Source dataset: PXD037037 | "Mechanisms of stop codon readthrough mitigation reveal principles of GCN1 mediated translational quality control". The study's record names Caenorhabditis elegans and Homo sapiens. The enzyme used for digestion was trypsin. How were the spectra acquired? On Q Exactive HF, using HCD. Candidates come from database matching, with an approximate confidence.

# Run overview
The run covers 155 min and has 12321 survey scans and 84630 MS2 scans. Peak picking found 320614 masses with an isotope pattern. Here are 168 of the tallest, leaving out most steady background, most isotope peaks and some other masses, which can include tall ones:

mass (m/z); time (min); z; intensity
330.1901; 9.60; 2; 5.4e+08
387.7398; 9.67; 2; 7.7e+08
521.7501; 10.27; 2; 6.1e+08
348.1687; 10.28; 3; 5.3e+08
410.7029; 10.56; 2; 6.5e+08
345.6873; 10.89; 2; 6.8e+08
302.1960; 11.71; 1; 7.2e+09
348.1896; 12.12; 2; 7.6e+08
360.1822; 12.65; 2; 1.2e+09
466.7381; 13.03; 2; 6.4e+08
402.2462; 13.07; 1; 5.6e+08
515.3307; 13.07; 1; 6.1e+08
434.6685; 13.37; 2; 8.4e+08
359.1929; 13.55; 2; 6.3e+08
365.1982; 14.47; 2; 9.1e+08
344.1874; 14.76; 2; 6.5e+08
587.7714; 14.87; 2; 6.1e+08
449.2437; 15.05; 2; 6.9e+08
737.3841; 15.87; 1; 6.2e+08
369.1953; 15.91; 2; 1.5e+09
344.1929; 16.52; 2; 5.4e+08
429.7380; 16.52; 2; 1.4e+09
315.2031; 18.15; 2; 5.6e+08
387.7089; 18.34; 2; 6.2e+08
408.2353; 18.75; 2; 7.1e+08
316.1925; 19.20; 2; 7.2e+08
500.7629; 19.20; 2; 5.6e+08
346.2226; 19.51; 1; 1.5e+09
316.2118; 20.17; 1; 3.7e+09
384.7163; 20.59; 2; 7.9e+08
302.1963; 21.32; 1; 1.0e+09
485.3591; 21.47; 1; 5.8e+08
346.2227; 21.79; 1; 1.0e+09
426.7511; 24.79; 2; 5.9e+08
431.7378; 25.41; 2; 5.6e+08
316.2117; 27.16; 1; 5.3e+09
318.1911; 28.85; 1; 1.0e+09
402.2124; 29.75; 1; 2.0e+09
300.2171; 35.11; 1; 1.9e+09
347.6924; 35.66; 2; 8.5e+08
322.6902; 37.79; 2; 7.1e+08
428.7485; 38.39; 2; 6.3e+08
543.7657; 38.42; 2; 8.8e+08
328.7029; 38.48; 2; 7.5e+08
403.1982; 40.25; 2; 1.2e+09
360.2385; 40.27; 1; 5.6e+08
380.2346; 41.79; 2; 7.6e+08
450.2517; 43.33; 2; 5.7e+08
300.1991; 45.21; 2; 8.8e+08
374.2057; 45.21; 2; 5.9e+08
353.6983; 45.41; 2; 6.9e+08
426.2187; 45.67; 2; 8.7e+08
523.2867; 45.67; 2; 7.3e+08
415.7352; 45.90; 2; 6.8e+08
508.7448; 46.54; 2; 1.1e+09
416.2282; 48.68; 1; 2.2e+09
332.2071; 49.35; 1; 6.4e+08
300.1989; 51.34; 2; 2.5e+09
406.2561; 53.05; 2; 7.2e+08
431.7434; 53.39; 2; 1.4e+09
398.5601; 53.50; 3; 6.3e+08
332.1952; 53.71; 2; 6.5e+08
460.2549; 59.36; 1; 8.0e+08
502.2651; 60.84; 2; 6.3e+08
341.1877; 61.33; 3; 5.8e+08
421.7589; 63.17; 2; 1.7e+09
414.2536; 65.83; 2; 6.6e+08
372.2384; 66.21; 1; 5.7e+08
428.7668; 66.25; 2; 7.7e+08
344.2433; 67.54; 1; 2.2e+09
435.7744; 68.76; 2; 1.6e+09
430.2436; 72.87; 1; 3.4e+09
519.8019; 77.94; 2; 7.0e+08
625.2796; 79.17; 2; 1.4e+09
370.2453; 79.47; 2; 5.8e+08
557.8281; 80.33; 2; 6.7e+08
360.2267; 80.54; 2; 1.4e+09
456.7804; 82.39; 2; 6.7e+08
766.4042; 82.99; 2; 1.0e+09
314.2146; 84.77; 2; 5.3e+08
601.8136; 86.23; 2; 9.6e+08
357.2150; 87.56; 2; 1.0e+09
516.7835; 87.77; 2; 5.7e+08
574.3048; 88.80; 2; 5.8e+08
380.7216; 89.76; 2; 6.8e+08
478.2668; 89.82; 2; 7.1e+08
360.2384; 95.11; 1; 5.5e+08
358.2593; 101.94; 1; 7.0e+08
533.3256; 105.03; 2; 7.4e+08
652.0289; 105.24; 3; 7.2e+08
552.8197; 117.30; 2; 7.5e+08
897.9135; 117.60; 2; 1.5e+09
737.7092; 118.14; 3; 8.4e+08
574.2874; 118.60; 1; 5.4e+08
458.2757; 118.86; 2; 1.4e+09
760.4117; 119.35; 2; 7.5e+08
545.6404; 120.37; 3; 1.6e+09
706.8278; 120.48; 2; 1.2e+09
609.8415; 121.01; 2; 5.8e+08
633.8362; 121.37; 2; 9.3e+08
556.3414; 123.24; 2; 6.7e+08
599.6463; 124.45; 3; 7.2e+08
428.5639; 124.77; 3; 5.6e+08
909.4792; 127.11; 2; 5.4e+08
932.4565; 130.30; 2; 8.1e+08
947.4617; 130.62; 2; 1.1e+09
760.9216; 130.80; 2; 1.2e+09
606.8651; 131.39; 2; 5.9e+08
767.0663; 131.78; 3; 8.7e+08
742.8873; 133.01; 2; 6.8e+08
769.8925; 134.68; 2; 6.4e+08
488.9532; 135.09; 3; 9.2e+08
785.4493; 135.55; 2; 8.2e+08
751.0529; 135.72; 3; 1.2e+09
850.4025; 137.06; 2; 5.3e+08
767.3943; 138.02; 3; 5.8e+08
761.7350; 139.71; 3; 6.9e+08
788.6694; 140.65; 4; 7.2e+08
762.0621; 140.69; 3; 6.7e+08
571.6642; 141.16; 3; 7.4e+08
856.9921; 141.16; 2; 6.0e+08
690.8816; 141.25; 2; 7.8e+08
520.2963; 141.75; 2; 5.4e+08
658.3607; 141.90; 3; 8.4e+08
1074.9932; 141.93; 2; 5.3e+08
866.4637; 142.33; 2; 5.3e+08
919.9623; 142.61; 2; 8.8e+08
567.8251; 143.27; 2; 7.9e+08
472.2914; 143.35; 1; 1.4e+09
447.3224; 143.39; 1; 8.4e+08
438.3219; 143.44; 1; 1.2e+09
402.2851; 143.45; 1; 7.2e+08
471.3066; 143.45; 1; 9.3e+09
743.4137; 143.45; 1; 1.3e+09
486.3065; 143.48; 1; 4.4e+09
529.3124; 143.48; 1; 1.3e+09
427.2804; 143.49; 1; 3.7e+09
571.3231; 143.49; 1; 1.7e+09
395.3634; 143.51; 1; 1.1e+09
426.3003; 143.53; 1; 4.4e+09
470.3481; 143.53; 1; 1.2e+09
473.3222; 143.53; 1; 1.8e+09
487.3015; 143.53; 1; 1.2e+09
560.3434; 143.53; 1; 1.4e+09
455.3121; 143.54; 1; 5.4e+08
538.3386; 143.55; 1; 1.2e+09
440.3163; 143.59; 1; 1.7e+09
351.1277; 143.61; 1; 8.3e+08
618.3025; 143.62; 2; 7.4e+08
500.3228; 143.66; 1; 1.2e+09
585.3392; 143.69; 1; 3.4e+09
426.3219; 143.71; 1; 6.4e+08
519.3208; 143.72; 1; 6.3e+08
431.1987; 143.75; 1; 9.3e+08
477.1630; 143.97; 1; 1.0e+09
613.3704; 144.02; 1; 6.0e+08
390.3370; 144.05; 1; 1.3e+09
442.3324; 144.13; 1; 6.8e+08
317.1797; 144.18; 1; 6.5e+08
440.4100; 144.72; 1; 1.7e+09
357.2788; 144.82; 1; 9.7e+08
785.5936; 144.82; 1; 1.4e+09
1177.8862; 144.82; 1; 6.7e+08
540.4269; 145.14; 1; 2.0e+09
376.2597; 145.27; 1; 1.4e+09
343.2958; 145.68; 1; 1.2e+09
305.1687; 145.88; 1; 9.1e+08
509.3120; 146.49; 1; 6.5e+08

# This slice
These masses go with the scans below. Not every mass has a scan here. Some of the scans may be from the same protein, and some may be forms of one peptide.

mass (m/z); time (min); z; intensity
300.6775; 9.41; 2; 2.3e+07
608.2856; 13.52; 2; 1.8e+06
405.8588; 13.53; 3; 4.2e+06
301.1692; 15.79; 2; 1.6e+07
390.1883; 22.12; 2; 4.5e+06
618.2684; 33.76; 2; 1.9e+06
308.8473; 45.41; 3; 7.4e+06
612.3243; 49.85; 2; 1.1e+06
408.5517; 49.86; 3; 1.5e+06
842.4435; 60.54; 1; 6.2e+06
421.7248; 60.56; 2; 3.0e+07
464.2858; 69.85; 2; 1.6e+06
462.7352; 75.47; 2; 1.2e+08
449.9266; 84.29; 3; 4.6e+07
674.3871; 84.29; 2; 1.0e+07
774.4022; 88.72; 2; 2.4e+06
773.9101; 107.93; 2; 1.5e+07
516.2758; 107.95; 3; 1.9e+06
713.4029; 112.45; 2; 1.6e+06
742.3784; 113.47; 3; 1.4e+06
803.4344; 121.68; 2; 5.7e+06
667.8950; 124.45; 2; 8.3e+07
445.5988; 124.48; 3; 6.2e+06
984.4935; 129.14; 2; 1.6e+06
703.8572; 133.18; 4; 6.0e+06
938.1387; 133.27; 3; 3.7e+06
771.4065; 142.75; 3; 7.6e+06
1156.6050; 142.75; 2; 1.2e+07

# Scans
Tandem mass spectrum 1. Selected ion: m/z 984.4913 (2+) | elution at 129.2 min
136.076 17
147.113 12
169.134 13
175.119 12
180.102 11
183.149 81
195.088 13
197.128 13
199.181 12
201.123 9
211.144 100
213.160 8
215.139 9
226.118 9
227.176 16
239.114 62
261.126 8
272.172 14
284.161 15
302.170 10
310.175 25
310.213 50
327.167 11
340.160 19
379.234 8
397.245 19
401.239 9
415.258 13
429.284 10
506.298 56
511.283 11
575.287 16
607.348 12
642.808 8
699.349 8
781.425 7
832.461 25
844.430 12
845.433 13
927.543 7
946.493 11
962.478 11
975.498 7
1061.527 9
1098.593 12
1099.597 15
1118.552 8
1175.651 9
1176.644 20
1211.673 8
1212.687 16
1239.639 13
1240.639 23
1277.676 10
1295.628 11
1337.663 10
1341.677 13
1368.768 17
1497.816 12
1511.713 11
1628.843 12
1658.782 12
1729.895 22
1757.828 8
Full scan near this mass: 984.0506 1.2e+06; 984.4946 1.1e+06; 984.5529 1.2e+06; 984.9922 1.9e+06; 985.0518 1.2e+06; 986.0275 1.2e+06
Peak identities: y1 147.113; y2 310.175; y4 506.298; y5 607.348; y7 832.461; y8 946.493; y9 1061.527; y11 1295.628; y13 1511.713; y15 1757.828; b2 211.144; b3 310.213; b15 1658.782; a2 183.149; precursor-H2O 2+ 975.498; int. PV-CO 169.134; int. PV 197.128; int. IV 213.160; int. PQ 226.118; int. PQT 327.167; int. NPQ 340.160; Y immonium 136.076
Best hit: PIVFSESFDNPQTPVYK 99%
From: Transmembrane cell adhesion receptor mua-3 (mua-3, P34576)

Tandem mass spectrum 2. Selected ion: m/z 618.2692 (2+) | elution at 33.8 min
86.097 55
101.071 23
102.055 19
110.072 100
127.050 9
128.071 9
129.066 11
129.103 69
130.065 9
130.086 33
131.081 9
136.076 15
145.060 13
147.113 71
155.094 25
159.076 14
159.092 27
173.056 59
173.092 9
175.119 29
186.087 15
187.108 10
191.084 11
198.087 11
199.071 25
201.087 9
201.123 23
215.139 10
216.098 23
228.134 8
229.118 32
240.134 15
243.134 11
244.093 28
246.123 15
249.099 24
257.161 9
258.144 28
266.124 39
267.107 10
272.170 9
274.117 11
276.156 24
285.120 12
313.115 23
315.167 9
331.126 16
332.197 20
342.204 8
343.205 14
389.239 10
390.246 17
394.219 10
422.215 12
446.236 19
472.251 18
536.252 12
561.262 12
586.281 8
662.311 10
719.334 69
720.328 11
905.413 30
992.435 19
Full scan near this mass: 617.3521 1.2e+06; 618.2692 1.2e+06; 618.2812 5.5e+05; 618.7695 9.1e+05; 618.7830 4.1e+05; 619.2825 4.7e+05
Peak identities: y1 147.113; y3 332.197; y4 446.236; y5 561.262; y6 662.311; y7 719.334; y8 905.413; y9 992.435; b2 173.056; b3 244.093; b4 331.126; y1-H2O 129.103; y1-NH3 130.086; y2-H2O 257.161; y2-NH3 258.144; y3-NH3 315.167; b4-H2O 313.115; a2 145.060; a3 216.098; Q immonium 101.071; W immonium 159.092
Best hit: N[+0.9840]GASWGTDNGQK 98%
From: VWFA domain-containing protein (kola-4, Q9XUT9)

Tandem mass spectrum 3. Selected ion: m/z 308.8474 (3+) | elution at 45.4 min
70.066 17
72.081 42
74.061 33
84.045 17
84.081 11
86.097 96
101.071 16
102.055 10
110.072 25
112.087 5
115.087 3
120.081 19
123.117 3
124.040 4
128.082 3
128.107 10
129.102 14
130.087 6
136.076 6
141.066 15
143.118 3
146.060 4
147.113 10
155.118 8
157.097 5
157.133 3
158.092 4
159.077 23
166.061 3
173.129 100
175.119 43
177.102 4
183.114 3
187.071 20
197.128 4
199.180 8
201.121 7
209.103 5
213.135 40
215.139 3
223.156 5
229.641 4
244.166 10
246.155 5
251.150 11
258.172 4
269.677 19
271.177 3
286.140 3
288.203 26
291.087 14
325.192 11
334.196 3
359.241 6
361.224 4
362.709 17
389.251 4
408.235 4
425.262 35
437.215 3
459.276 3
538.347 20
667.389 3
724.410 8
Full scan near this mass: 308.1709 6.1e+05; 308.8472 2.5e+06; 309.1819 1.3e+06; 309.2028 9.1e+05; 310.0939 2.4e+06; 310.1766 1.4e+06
Peak identities: y1 175.119; y2 288.203; y3 425.262; y3 2+ 213.135; y5 667.389; y5 2+ 334.196; y6 724.410; y6 2+ 362.709; b2 201.121; y1-NH3 158.092; y2-NH3 271.177; y3-NH3 408.235; y5-H2O 2+ 325.192; b2-H2O 183.114; a2 173.129; int. HL-CO 223.156; int. HL 251.150; int. GLEH 437.215; E-H2O immonium 84.045; L/I immonium 86.097; E immonium 102.055; H immonium 110.072; R-NH3 immonium 112.087
Best hit: SLGLEHLR 75%; SLGELHLR 20%
The peaks leave doubt about the order of one residue pair.
From: Poly [ADP-ribose] polymerase tankyrase-1 (TNKS, O95271, Homo sapiens), if the peptide is right

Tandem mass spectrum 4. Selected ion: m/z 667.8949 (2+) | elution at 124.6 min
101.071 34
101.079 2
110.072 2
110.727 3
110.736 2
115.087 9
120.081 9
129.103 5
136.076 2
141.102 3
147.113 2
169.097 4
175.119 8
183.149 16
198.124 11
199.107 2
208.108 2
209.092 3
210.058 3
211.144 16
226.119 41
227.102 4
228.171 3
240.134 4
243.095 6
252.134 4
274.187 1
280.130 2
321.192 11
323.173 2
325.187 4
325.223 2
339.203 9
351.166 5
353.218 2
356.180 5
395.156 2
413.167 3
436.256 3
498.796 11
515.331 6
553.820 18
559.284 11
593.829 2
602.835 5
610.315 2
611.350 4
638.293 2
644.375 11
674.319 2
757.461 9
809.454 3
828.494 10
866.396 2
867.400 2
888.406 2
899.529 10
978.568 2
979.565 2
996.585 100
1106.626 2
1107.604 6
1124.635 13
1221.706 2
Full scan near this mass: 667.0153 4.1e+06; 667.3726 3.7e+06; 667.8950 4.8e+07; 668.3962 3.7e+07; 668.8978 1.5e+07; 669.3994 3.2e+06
Peak identities: y1 175.119; y2 274.187; y4 515.331; y5 644.375; y6 757.461; y7 828.494; y8 899.529; y9 996.585; y9 2+ 498.796; y10 1124.635; y11 1221.706; y11 2+ 611.350; b2 211.144; b3 339.203; b4 436.256; y9-H2O 978.568; y9-NH3 979.565; y10-H2O 1106.626; y10-H2O 2+ 553.820; y11-NH3 2+ 602.835; b3-H2O 321.192; a2 183.149; int. PA-CO 141.102; int. PA 169.097; int. PQ-CO 198.124; int. PQ 226.119; int. PAA 240.134; int. PQP 323.173; int. PAAI 353.218; Q immonium 101.071
Best hit: LPQPAAIEQIVR 99%
From: Membrane protein BRI3 (CELE_F11G11.5, P91245)

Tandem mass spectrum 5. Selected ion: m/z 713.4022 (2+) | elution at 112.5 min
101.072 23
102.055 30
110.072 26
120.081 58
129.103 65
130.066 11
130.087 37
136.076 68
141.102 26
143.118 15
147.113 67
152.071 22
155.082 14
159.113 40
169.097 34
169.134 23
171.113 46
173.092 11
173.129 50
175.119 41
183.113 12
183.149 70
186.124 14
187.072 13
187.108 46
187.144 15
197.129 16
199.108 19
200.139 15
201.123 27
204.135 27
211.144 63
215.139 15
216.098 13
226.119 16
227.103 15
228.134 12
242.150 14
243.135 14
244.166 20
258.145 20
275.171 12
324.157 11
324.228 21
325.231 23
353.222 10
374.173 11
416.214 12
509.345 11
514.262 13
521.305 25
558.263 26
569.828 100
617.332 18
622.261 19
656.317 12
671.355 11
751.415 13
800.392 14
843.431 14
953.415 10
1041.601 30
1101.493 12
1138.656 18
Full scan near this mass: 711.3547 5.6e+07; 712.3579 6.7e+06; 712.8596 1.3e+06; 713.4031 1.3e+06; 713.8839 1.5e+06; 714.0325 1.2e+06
Peak identities: y1 147.113; y2 275.171; y10 1041.601; y10 2+ 521.305; y11 1138.656; y11 2+ 569.828; b2 187.108; y1-H2O 129.103; y1-NH3 130.087; y2-NH3 258.145; b2-H2O 169.097; a2 159.113; int. VAG 228.134; int. AGI 242.150; int. PPE 324.157; Q immonium 101.072; E immonium 102.055
Best hit: SVTPPESVAGILQK 90%
From: Integrator complex subunit 1 RPB2-binding domain-containing protein (ints-1, O01483)

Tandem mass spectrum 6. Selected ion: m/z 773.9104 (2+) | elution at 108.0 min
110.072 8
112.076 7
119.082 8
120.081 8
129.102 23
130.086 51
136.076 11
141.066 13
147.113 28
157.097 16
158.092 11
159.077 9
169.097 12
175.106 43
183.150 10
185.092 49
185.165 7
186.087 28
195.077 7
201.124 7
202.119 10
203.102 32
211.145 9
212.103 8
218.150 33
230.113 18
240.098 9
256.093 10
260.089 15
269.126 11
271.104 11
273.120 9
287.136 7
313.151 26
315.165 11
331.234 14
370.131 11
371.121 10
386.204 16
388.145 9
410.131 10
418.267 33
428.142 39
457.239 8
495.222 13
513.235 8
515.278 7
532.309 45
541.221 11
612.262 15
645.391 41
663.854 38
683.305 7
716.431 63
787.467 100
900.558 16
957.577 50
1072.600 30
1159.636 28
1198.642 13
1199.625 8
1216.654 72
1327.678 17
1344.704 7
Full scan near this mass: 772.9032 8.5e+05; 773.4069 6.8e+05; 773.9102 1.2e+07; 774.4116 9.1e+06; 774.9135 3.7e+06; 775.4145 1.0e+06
Peak identities: y1 147.113; y2 218.150; y3 331.234; y4 418.267; y5 532.309; y6 645.391; y7 716.431; y8 787.467; y9 900.558; y10 957.577; y11 1072.600; y12 1159.636; y13 1216.654; y14 1344.704; b2 203.102; y1-H2O 129.102; y1-NH3 130.086; y2-NH3 201.124; y5-NH3 515.278; y13-H2O 1198.642; y13-NH3 1199.625; y14-NH3 1327.678; y14-H2O 2+ 663.854; b2-H2O 185.092; b3-H2O 313.151; a2 175.106; int. QG-CO 158.092; int. QG 186.087; int. TQ-CO 202.119; int. TQ-H2O 212.103; int. TQ 230.113; int. GSD 260.089; int. TQG-H2O 269.126; int. QGS 273.120; int. TQG 287.136; int. LNS 315.165; int. ALNS 386.204; int. QGSD 388.145
Best hit: TTQGSDGLAALNSLAK 99%
From: VWFA domain-containing protein (kola-4, Q9XUT9)

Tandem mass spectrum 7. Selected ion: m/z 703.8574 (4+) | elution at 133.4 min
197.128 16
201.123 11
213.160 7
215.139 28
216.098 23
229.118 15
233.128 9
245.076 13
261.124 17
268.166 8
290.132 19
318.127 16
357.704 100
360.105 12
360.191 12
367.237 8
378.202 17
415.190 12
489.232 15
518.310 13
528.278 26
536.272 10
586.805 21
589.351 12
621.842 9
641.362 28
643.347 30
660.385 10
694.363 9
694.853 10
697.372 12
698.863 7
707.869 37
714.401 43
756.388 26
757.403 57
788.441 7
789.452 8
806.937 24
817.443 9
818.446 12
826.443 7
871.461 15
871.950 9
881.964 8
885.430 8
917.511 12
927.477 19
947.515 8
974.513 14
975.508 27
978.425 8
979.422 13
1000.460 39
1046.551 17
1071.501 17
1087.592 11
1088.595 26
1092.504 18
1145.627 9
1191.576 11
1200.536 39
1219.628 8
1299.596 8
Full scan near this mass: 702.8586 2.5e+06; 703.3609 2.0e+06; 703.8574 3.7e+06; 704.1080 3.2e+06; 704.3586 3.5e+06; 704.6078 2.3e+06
Peak identities: y6 714.401; y6 2+ 357.704; y10 2+ 586.805; y11 2+ 643.347; y12 2+ 707.869; y13 2+ 757.403; y14 2+ 806.937; y15 2+ 871.461; b3 415.190; b4 528.278; b5 641.362; b6 756.388; b7 885.430; b8 1000.460; b9 1071.501; b10 1200.536; b11 1299.596; y6-NH3 697.372; y12-H2O 2+ 698.863; int. LT-H2O 197.128; int. ID-CO 201.123; int. LT 215.139; int. ID 229.118; int. DE 245.076; int. DED 360.105
Best hit: REEIIDEDAEVVELTELDPQASRR 99%
From: DNaJ domain (Prokaryotic heat shock protein) (dnj-12, O45502)
Likely interfering peptide: WMLGEQAAPVFR [z=2] - b2 318.127; y4 518.310; y6 660.385; y7 788.441; y10 1087.592

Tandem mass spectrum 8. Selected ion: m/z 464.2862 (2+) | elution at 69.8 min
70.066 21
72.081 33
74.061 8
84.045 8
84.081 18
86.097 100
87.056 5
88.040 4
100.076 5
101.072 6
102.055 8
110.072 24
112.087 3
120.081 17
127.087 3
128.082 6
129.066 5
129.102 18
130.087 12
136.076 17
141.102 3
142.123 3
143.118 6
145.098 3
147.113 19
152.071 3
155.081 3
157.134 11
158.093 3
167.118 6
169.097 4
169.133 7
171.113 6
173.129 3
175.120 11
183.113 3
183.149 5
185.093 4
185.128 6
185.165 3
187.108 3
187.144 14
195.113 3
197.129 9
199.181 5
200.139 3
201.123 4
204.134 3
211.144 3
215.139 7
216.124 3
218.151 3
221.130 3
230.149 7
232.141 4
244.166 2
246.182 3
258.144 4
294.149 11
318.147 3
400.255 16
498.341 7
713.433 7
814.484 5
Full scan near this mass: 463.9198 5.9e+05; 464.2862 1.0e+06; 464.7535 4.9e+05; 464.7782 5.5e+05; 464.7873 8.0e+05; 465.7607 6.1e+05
Peak identities: y1 175.120; y4 498.341; y6 713.433; y7 814.484; b2 215.139; y1-NH3 158.093; b2-H2O 197.129; a2 187.144; P immonium 70.066; T immonium 74.061; L/I immonium 86.097; N immonium 87.056; R-NH3 immonium 112.087
Best hit: ITTNPLIR 95%
From: Integrator complex subunit 1 RPB2-binding domain-containing protein (ints-1, O01483)

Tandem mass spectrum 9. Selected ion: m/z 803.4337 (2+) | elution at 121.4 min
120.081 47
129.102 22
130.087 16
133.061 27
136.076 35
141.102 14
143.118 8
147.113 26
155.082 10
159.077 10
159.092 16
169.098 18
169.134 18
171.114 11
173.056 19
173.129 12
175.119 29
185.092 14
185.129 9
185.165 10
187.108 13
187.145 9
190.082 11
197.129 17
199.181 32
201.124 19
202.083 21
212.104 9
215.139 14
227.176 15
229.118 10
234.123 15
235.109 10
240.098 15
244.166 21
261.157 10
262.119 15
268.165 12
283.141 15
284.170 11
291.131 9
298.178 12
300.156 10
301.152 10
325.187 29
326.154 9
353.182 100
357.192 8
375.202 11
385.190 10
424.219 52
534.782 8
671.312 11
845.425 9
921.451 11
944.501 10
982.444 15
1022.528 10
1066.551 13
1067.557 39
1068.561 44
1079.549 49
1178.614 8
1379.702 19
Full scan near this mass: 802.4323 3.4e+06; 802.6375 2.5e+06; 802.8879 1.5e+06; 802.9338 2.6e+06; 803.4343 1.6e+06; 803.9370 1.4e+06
Peak identities: y1 175.119; y9 1022.528; y10 1079.549; y11 1178.614; y13 1379.702; b2 227.176; a2 199.181; F immonium 120.081
Best hit: LISNVGSENSLFAVR 90%
From: Integrator complex subunit 1 RPB2-binding domain-containing protein (ints-1, O01483)

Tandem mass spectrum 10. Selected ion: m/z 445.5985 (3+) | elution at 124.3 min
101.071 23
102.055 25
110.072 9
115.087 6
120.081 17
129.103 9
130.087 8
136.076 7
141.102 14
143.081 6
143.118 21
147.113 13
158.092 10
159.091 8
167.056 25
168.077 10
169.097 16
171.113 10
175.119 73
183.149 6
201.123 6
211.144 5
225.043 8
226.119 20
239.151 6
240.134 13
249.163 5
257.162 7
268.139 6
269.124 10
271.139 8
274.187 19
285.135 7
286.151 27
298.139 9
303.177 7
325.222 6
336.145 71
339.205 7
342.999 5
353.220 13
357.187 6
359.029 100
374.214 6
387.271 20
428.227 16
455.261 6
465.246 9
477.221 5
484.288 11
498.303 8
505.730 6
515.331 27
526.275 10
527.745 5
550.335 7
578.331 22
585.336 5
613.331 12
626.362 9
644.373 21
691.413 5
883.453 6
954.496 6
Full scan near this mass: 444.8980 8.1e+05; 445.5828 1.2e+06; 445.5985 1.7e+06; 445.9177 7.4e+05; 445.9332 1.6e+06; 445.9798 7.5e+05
Same neutral mass as scan 4, at another charge and at about the same time. The peaks in common include scan 4's b2, b3, y1, y2, y4 and y5.
Peak identities: y1 175.119; y2 274.187; y3 387.271; y4 515.331; y5 644.373; b2 211.144; b3 339.205; b6 578.331; b7 691.413; y1-NH3 158.092; y2-NH3 257.162; y4-NH3 498.303; y5-H2O 626.362; a2 183.149; a6 550.335; int. PAA 240.134; int. PAAI 353.220; int. PQPAA 465.246; Q immonium 101.071; E immonium 102.055
Best hit: LPQPAAIEQIVR 99%
From: Membrane protein BRI3 (CELE_F11G11.5, P91245)

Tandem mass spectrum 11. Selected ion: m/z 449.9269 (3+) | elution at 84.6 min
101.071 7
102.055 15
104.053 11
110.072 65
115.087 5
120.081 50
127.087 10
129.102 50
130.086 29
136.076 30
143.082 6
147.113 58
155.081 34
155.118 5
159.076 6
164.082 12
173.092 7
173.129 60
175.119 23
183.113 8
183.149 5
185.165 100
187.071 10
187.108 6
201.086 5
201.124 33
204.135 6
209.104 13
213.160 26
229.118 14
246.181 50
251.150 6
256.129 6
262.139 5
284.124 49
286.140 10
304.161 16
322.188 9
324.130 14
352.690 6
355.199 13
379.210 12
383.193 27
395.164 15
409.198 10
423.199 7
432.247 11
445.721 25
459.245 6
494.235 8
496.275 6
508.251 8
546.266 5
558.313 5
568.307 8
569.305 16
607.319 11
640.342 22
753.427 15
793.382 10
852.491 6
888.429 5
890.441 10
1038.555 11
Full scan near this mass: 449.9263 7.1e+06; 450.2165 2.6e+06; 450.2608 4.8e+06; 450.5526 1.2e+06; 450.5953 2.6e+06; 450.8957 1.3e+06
Peak identities: y1 147.113; y2 246.181; y4 432.247; y5 569.305; y6 640.342; y7 753.427; y8 852.491; y10 1038.555; y11 2+ 568.307; y11 3+ 379.210; b2 213.160; b5 496.275; y1-H2O 129.102; y1-NH3 130.086; a2 185.165; int. PGE 284.124; int. GEV 286.140; int. IAH 322.188; int. HAD 324.130; int. PGEV 383.193; int. AHAD 395.164; int. HADV 423.199; E immonium 102.055; H immonium 110.072
Best hit: VLPGEVIAHADVK 99%
From: DNaJ domain (Prokaryotic heat shock protein) (dnj-12, O45502)

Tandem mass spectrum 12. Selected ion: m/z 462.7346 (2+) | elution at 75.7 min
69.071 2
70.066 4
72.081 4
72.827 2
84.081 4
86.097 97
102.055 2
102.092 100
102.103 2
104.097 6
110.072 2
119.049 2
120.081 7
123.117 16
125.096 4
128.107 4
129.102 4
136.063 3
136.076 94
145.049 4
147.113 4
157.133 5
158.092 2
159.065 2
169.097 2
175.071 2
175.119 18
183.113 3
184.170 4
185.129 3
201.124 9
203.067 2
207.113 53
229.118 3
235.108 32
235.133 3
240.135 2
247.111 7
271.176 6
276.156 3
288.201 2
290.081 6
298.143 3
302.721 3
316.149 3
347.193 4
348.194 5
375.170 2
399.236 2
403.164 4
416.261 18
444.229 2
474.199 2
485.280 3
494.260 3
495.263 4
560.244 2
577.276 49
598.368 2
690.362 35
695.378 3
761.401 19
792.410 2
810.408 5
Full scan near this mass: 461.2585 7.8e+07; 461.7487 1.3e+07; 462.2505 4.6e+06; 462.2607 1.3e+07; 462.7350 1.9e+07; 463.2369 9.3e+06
Peak identities: y1 147.113; y2 276.156; y3 347.193; y6 690.362; b2 235.108; y1-H2O 129.102; a2 207.113; K-NH3 immonium 84.081; L/I immonium 86.097; E immonium 102.055; F immonium 120.081
Best hit: FSELTAEK 25%

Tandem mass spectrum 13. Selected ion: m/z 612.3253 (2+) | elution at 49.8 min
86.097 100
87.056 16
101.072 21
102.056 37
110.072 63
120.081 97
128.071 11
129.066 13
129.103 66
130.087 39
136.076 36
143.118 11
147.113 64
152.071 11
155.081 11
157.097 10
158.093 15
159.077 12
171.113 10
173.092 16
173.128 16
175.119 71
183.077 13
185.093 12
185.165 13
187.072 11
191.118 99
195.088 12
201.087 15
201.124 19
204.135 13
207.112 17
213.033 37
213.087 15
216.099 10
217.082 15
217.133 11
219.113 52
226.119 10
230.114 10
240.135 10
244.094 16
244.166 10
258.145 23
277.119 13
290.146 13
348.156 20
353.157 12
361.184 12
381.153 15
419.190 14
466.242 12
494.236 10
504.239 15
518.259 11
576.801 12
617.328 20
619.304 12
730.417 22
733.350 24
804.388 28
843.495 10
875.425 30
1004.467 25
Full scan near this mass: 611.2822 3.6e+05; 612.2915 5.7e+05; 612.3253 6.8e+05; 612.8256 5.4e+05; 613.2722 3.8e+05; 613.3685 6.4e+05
Peak identities: y1 147.113; y4 504.239; y5 617.328; y6 730.417; y7 843.495; y10 2+ 576.801; b2 187.072; b3 244.094; b4 381.153; b5 494.236; y1-H2O 129.103; y1-NH3 130.087; y2-H2O 258.145; b9-NH3 2+ 466.242; a2 159.077; a3 216.099; a4 353.157; L/I immonium 86.097; N immonium 87.056; E immonium 102.056; H immonium 110.072
Best hit: AN[+0.9840]GHLLLNNEK 99%
From: Leucine--tRNA ligase (lars-1, Q09996)

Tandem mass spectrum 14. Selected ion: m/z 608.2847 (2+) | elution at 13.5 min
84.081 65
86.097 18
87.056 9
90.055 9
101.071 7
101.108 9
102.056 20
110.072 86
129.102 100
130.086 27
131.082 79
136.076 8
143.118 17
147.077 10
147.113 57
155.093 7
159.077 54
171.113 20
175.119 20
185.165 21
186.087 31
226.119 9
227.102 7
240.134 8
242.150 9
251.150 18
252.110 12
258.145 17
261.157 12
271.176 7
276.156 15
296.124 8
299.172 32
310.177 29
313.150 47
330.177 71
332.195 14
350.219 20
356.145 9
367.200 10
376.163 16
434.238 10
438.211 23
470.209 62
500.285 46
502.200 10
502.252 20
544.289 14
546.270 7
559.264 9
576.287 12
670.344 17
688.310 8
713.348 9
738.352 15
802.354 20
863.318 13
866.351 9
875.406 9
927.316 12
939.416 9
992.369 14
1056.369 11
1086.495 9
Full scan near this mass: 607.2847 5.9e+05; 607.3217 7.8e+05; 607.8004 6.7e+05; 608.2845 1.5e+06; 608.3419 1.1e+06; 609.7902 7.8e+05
Peak identities: y1 175.119; y7 866.351; y8 2+ 502.200; b3 350.219; y5-CH4SO 559.264; y6-CH4SO 688.310; y7-CH4SO 802.354; y8-CH4SO 939.416; y8-CH4SO 2+ 470.209; b5-NH3 576.287; a2 185.165; L/I immonium 86.097; N immonium 87.056; E immonium 102.056; H immonium 110.072
Best hit: VIHNEGM[+15.9949]PM[+15.9949]R 90%
From: DNaJ domain (Prokaryotic heat shock protein) (dnj-12, O45502)
Likely interfering peptide: KSEEAPAPEEK [z=2] - y1 147.113; y2 276.156; y4 502.252; y6 670.344; b7 713.348; y10 1086.495

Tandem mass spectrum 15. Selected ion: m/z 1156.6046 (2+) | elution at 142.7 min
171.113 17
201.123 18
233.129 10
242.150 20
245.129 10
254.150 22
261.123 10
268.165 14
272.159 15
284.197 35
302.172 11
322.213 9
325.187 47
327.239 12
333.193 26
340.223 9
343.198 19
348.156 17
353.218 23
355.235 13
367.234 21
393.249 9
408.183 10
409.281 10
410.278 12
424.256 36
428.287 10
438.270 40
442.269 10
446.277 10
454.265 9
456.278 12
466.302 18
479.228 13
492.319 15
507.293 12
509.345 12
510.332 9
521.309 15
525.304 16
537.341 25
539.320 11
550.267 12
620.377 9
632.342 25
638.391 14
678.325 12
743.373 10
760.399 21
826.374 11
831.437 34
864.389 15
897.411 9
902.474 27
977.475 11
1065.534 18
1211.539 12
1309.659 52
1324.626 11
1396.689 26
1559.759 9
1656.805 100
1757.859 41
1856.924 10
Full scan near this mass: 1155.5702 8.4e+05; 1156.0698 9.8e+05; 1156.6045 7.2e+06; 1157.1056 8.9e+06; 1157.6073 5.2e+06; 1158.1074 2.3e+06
Peak identities: y2 333.193; y3 446.277; y5 632.342; y6 760.399; y7 831.437; y8 902.474; y9 1065.534; y11 1309.659; y12 1396.689; y13 1559.759; y14 1656.805; y15 1757.859; y16 1856.924; b2 171.113; b3 284.197; b4 355.235; b5 456.278; y6-NH3 743.373; b5-H2O 438.270; b6-H2O 537.341; b7-H2O 638.391; a4 327.239; a5 428.287; int. TV 201.123; int. PY-CO 233.129; int. GLA 242.150; int. PF 245.129; int. ATV-H2O 254.150; int. PY 261.123; int. ATV 272.159; int. TVT 302.172; int. GLAT 343.198; int. PYS 348.156; int. PFYA 479.228; int. PFYAA 550.267; int. PFYAAQ 678.325
Best hit: LGLATVTPYSPFYAAQGEIWK 99%
From: VWFA domain-containing protein (kola-4, Q9XUT9)

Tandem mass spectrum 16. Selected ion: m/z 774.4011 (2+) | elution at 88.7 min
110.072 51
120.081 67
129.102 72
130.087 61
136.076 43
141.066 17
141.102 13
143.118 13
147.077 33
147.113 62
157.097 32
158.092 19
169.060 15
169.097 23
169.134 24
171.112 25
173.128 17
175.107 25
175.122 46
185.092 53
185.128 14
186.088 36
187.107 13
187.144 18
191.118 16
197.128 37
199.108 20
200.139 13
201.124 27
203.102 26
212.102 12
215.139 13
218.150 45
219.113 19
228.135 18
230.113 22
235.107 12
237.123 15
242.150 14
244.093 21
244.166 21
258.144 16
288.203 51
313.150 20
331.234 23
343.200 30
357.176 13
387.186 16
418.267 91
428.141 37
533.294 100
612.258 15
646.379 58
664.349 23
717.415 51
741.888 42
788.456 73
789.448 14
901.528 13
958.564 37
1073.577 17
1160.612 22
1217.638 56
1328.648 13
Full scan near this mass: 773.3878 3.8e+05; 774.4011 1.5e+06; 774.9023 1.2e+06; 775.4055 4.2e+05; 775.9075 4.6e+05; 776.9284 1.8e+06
Against scan 6, this peptide measures about 0.98 Da heavier. Shared peaks include scan 6's b2, y1, y2, y3 and y4. Shifted by that mass: that scan's y5 to 533.294, y6 to 646.379, y7 to 717.415, y8 to 788.456, y9 to 901.528.
Peak identities: y1 147.113; y2 218.150; y3 331.234; y4 418.267; y5 533.294; y6 646.379; y7 717.415; y8 788.456; y9 901.528; y10 958.564; y11 1073.577; y12 1160.612; y13 1217.638; b2 203.102; y1-H2O 129.102; y1-NH3 130.087; y2-H2O 200.139; y2-NH3 201.124; y14-H2O 2+ 664.349; b2-H2O 185.092; b3-H2O 313.150; a2 175.107; int. GL-CO 143.118; int. QG-CO 158.092; int. GL 171.112; int. LA 185.128; int. QG 186.088; int. TQ-H2O 212.102; int. TQ 230.113; int. GLA 242.150; int. DGLA 357.176; int. ALN[+0.9840]S 387.186
Best hit: TTQGSDGLAALN[+0.9840]SLAK 99%
From: VWFA domain-containing protein (kola-4, Q9XUT9)

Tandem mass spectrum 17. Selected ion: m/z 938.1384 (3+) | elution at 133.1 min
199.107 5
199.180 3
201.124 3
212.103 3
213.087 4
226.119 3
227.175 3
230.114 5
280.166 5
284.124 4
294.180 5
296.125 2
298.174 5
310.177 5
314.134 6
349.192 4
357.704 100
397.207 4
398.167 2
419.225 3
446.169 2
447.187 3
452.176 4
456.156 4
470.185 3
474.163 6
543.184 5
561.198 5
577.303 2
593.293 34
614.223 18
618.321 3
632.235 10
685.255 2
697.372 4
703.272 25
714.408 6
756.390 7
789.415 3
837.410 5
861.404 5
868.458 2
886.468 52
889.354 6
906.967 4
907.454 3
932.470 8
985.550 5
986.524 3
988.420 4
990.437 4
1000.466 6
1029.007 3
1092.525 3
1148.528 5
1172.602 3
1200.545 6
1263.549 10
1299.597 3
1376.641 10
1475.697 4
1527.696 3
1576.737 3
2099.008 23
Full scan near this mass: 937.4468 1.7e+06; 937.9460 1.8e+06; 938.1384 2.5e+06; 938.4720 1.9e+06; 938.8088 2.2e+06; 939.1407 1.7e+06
The same neutral mass as scan 7, at another charge and at about the same time. The peaks in common include scan 7's b6, b8, b10, b11, y6 and y6 2+.
Peak identities: y6 714.408; y6 2+ 357.704; y10 1172.602; y16 2+ 906.967; y18 2+ 1029.007; b6 756.390; b8 1000.466; b10 1200.545; b11 1299.597; b13 1527.696; b18 2099.008; y6-NH3 697.372; y6-NH3 2+ 349.192; b3-NH3 398.167; precursor-NH3 3+ 932.470
Best hit: REEIIDEDAEVVELTELDPQASRR 90%
From: DNaJ domain (Prokaryotic heat shock protein) (dnj-12, O45502)

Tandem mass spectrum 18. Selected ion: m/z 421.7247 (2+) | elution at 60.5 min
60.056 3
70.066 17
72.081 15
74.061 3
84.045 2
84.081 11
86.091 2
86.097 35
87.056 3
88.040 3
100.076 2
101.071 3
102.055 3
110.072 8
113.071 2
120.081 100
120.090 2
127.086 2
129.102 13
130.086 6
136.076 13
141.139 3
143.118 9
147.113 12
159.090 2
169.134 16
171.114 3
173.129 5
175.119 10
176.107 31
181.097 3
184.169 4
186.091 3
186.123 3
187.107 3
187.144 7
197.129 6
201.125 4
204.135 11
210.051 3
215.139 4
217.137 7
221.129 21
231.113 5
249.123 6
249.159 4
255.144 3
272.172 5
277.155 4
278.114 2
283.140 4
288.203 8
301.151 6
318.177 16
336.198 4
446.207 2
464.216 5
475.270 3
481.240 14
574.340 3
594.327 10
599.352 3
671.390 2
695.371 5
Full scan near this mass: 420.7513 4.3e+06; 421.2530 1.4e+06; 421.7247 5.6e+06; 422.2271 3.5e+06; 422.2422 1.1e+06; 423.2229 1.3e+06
Peak identities: y1 147.113; y2 204.135; y3 318.177; y4 481.240; y5 594.327; y6 695.371; b2 249.123; y1-H2O 129.102; y1-NH3 130.086; y2-H2O 186.123; y2-NH3 187.107; y3-NH3 301.151; y4-NH3 464.216; b2-H2O 231.113; a2 221.129; int. TL-CO 187.144; int. TL-H2O 197.129; int. TL 215.139; int. LY-CO 249.159; int. LY 277.155; int. YN 278.114; T immonium 74.061; K-NH3 immonium 84.081; L/I immonium 86.097; N immonium 87.056; F immonium 120.081; Y immonium 136.076
Best hit: FTLYNGK 99%
From: VWFA domain-containing protein (kola-4, Q9XUT9)

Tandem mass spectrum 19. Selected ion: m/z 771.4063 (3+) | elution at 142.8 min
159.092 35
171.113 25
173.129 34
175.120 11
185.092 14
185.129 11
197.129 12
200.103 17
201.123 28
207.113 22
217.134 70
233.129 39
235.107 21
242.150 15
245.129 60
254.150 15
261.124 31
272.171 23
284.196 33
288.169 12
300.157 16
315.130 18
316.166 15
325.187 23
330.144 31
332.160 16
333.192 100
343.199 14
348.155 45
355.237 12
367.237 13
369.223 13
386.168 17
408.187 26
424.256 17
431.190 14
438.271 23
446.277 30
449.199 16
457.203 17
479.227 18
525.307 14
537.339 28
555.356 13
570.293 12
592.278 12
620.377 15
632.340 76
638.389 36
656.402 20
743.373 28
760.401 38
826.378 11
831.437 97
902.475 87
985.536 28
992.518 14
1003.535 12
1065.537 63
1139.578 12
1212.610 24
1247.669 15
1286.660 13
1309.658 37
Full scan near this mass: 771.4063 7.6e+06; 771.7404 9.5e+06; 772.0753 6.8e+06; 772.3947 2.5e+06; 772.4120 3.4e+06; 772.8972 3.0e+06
The same neutral mass as scan 15, in a different charge state and at about the same time. Shared peaks include scan 15's y2, y3, y5, y6, y7, y8, y9 and y11.
Peak identities: y2 333.192; y3 446.277; y5 632.340; y6 760.401; y7 831.437; y8 902.475; y9 1065.537; y10 1212.610; y11 1309.658; b2 171.113; b3 284.196; b4 355.237; b6 555.356; b7 656.402; b12 1247.669; y2-NH3 316.166; y6-NH3 743.373; b5-H2O 438.271; b6-H2O 537.339; b7-H2O 638.389; b10-H2O 985.536; int. TV-CO 173.129; int. SP 185.092; int. LA 185.129; int. AQ 200.103; int. TV 201.123; int. YA-CO 207.113; int. PF-CO 217.134; int. PY-CO 233.129; int. YA 235.107; int. GLA 242.150; int. PF 245.129; int. PY 261.124; int. GEI 300.157; int. QGE 315.130; int. PYS-H2O 330.144; int. SPF 332.160; int. GLAT 343.199; int. PYS 348.155; int. AQGE 386.168; int. PFYA 479.227; int. PYSPF 592.278; W immonium 159.092
Best hit: LGLATVTPYSPFYAAQGEIWK 99%
From: VWFA domain-containing protein (kola-4, Q9XUT9)

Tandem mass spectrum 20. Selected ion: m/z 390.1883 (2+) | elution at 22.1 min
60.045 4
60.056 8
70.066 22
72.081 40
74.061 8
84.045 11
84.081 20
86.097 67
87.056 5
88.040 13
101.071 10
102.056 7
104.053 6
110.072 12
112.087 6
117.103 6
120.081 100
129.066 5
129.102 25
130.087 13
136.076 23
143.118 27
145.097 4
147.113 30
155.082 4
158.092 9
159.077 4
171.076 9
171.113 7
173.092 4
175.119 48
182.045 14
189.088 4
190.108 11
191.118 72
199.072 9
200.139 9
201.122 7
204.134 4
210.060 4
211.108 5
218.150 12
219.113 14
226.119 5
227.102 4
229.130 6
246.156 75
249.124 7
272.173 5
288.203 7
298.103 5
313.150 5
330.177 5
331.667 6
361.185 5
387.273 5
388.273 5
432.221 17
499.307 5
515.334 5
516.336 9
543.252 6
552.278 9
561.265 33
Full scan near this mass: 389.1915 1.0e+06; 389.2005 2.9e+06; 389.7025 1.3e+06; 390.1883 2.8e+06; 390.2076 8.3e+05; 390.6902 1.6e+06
Peak identities: y1 175.119; y2 246.156; y3 361.185; y4 432.221; y5 561.265; b2 219.113; y1-NH3 158.092; y2-NH3 229.130; y5-H2O 543.252; a2 191.118; E-H2O immonium 84.045; D immonium 88.040; E immonium 102.056; R-NH3 immonium 112.087; F immonium 120.081
Best hit: AFEADAR 99%
From: Leucine--tRNA ligase (lars-1, Q09996)

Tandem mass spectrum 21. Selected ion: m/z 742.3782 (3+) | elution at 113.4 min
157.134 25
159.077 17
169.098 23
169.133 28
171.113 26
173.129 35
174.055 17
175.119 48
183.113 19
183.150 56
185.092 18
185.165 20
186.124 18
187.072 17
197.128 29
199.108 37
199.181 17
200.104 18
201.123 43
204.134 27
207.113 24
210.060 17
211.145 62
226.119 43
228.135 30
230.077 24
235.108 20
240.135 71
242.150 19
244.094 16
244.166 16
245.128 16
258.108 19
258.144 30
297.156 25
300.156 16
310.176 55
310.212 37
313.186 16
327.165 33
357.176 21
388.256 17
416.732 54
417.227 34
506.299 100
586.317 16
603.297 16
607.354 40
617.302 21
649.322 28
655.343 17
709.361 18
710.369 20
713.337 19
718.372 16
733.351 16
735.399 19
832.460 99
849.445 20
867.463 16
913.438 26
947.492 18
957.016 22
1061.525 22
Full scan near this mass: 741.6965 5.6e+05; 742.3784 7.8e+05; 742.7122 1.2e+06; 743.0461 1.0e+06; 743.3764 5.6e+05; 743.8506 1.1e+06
Against scan 1, this peptide measures about 257.14 Da heavier. Recurring here: that scan's y2, y4, y5, y7 and y9.
Peak identities: y2 310.176; y4 506.299; y5 607.354; y6 735.399; y7 832.460; y7 2+ 416.732; y9 1061.525; b2 258.144; y6-NH3 718.372; b2-H2O 240.135; b3-H2O 2+ 169.098; int. PIV 310.212; int. PQT 327.165
Best hit: EKPIVFSESFDNPQTPVYK 90%
From: Transmembrane cell adhesion receptor mua-3 (mua-3, P34576)

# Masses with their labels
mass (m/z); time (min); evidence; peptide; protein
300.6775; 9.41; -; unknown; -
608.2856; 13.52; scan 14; VIHNEGM[+15.9949]PM[+15.9949]R; dnj-12
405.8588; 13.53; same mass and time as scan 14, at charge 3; VIHNEGM[+15.9949]PM[+15.9949]R; dnj-12
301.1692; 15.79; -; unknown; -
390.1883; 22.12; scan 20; AFEADAR; lars-1
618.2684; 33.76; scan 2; N[+0.9840]GASWGTDNGQK; kola-4
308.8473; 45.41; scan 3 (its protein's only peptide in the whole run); SLGLEHLR (uncertain); TNKS, if the peptide is right (rests on one peptide)
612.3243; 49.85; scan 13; AN[+0.9840]GHLLLNNEK; lars-1
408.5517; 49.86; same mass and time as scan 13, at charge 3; AN[+0.9840]GHLLLNNEK; lars-1
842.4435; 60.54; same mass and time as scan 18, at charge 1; FTLYNGK; kola-4
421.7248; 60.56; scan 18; FTLYNGK; kola-4
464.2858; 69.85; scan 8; ITTNPLIR; ints-1
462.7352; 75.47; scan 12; FSELTAEK (only a guess); -
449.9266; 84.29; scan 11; VLPGEVIAHADVK; dnj-12
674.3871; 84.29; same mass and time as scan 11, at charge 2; VLPGEVIAHADVK; dnj-12
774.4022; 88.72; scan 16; TTQGSDGLAALN[+0.9840]SLAK; kola-4
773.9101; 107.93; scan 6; TTQGSDGLAALNSLAK; kola-4
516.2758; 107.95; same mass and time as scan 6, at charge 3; TTQGSDGLAALNSLAK; kola-4
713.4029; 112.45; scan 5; SVTPPESVAGILQK; ints-1
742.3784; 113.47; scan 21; EKPIVFSESFDNPQTPVYK; mua-3
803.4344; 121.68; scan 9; LISNVGSENSLFAVR; ints-1
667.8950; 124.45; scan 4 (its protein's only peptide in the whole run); LPQPAAIEQIVR; Membrane protein BRI3 (P91245) (rests on one peptide)
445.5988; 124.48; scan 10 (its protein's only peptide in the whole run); LPQPAAIEQIVR; Membrane protein BRI3 (P91245) (rests on one peptide)
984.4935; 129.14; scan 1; PIVFSESFDNPQTPVYK; mua-3
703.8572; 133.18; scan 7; REEIIDEDAEVVELTELDPQASRR; dnj-12
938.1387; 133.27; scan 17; REEIIDEDAEVVELTELDPQASRR; dnj-12
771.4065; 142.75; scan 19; LGLATVTPYSPFYAAQGEIWK; kola-4
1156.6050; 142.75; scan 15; LGLATVTPYSPFYAAQGEIWK; kola-4

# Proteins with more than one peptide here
- Scans 1 and 21: 2 peptides of Transmembrane cell adhesion receptor mua-3 (mua-3, P34576). These scans cover residues 3064-3082 of its 3767 residues.
- Scans 2, 6, 15, 16, 18 and 19: 4 peptides of VWFA domain-containing protein (kola-4, Q9XUT9). These scans cover residues 87-93, 190-205, 225-245 and 402-413 of its 507 residues.
- Scans 5, 8 and 9: 3 peptides of Integrator complex subunit 1 RPB2-binding domain-containing protein (ints-1, O01483). These scans cover residues 663-670, 835-849 and 1356-1369 of its 1884 residues.
- Scans 7, 11, 14 and 17: 3 peptides of DNaJ domain (Prokaryotic heat shock protein) (dnj-12, O45502). These scans cover residues 291-313 and 350-373 of its 402 residues.
- Scans 13 and 20: 2 peptides of Leucine--tRNA ligase (lars-1, Q09996). These scans cover residues 30-36 and 708-718 of its 1186 residues.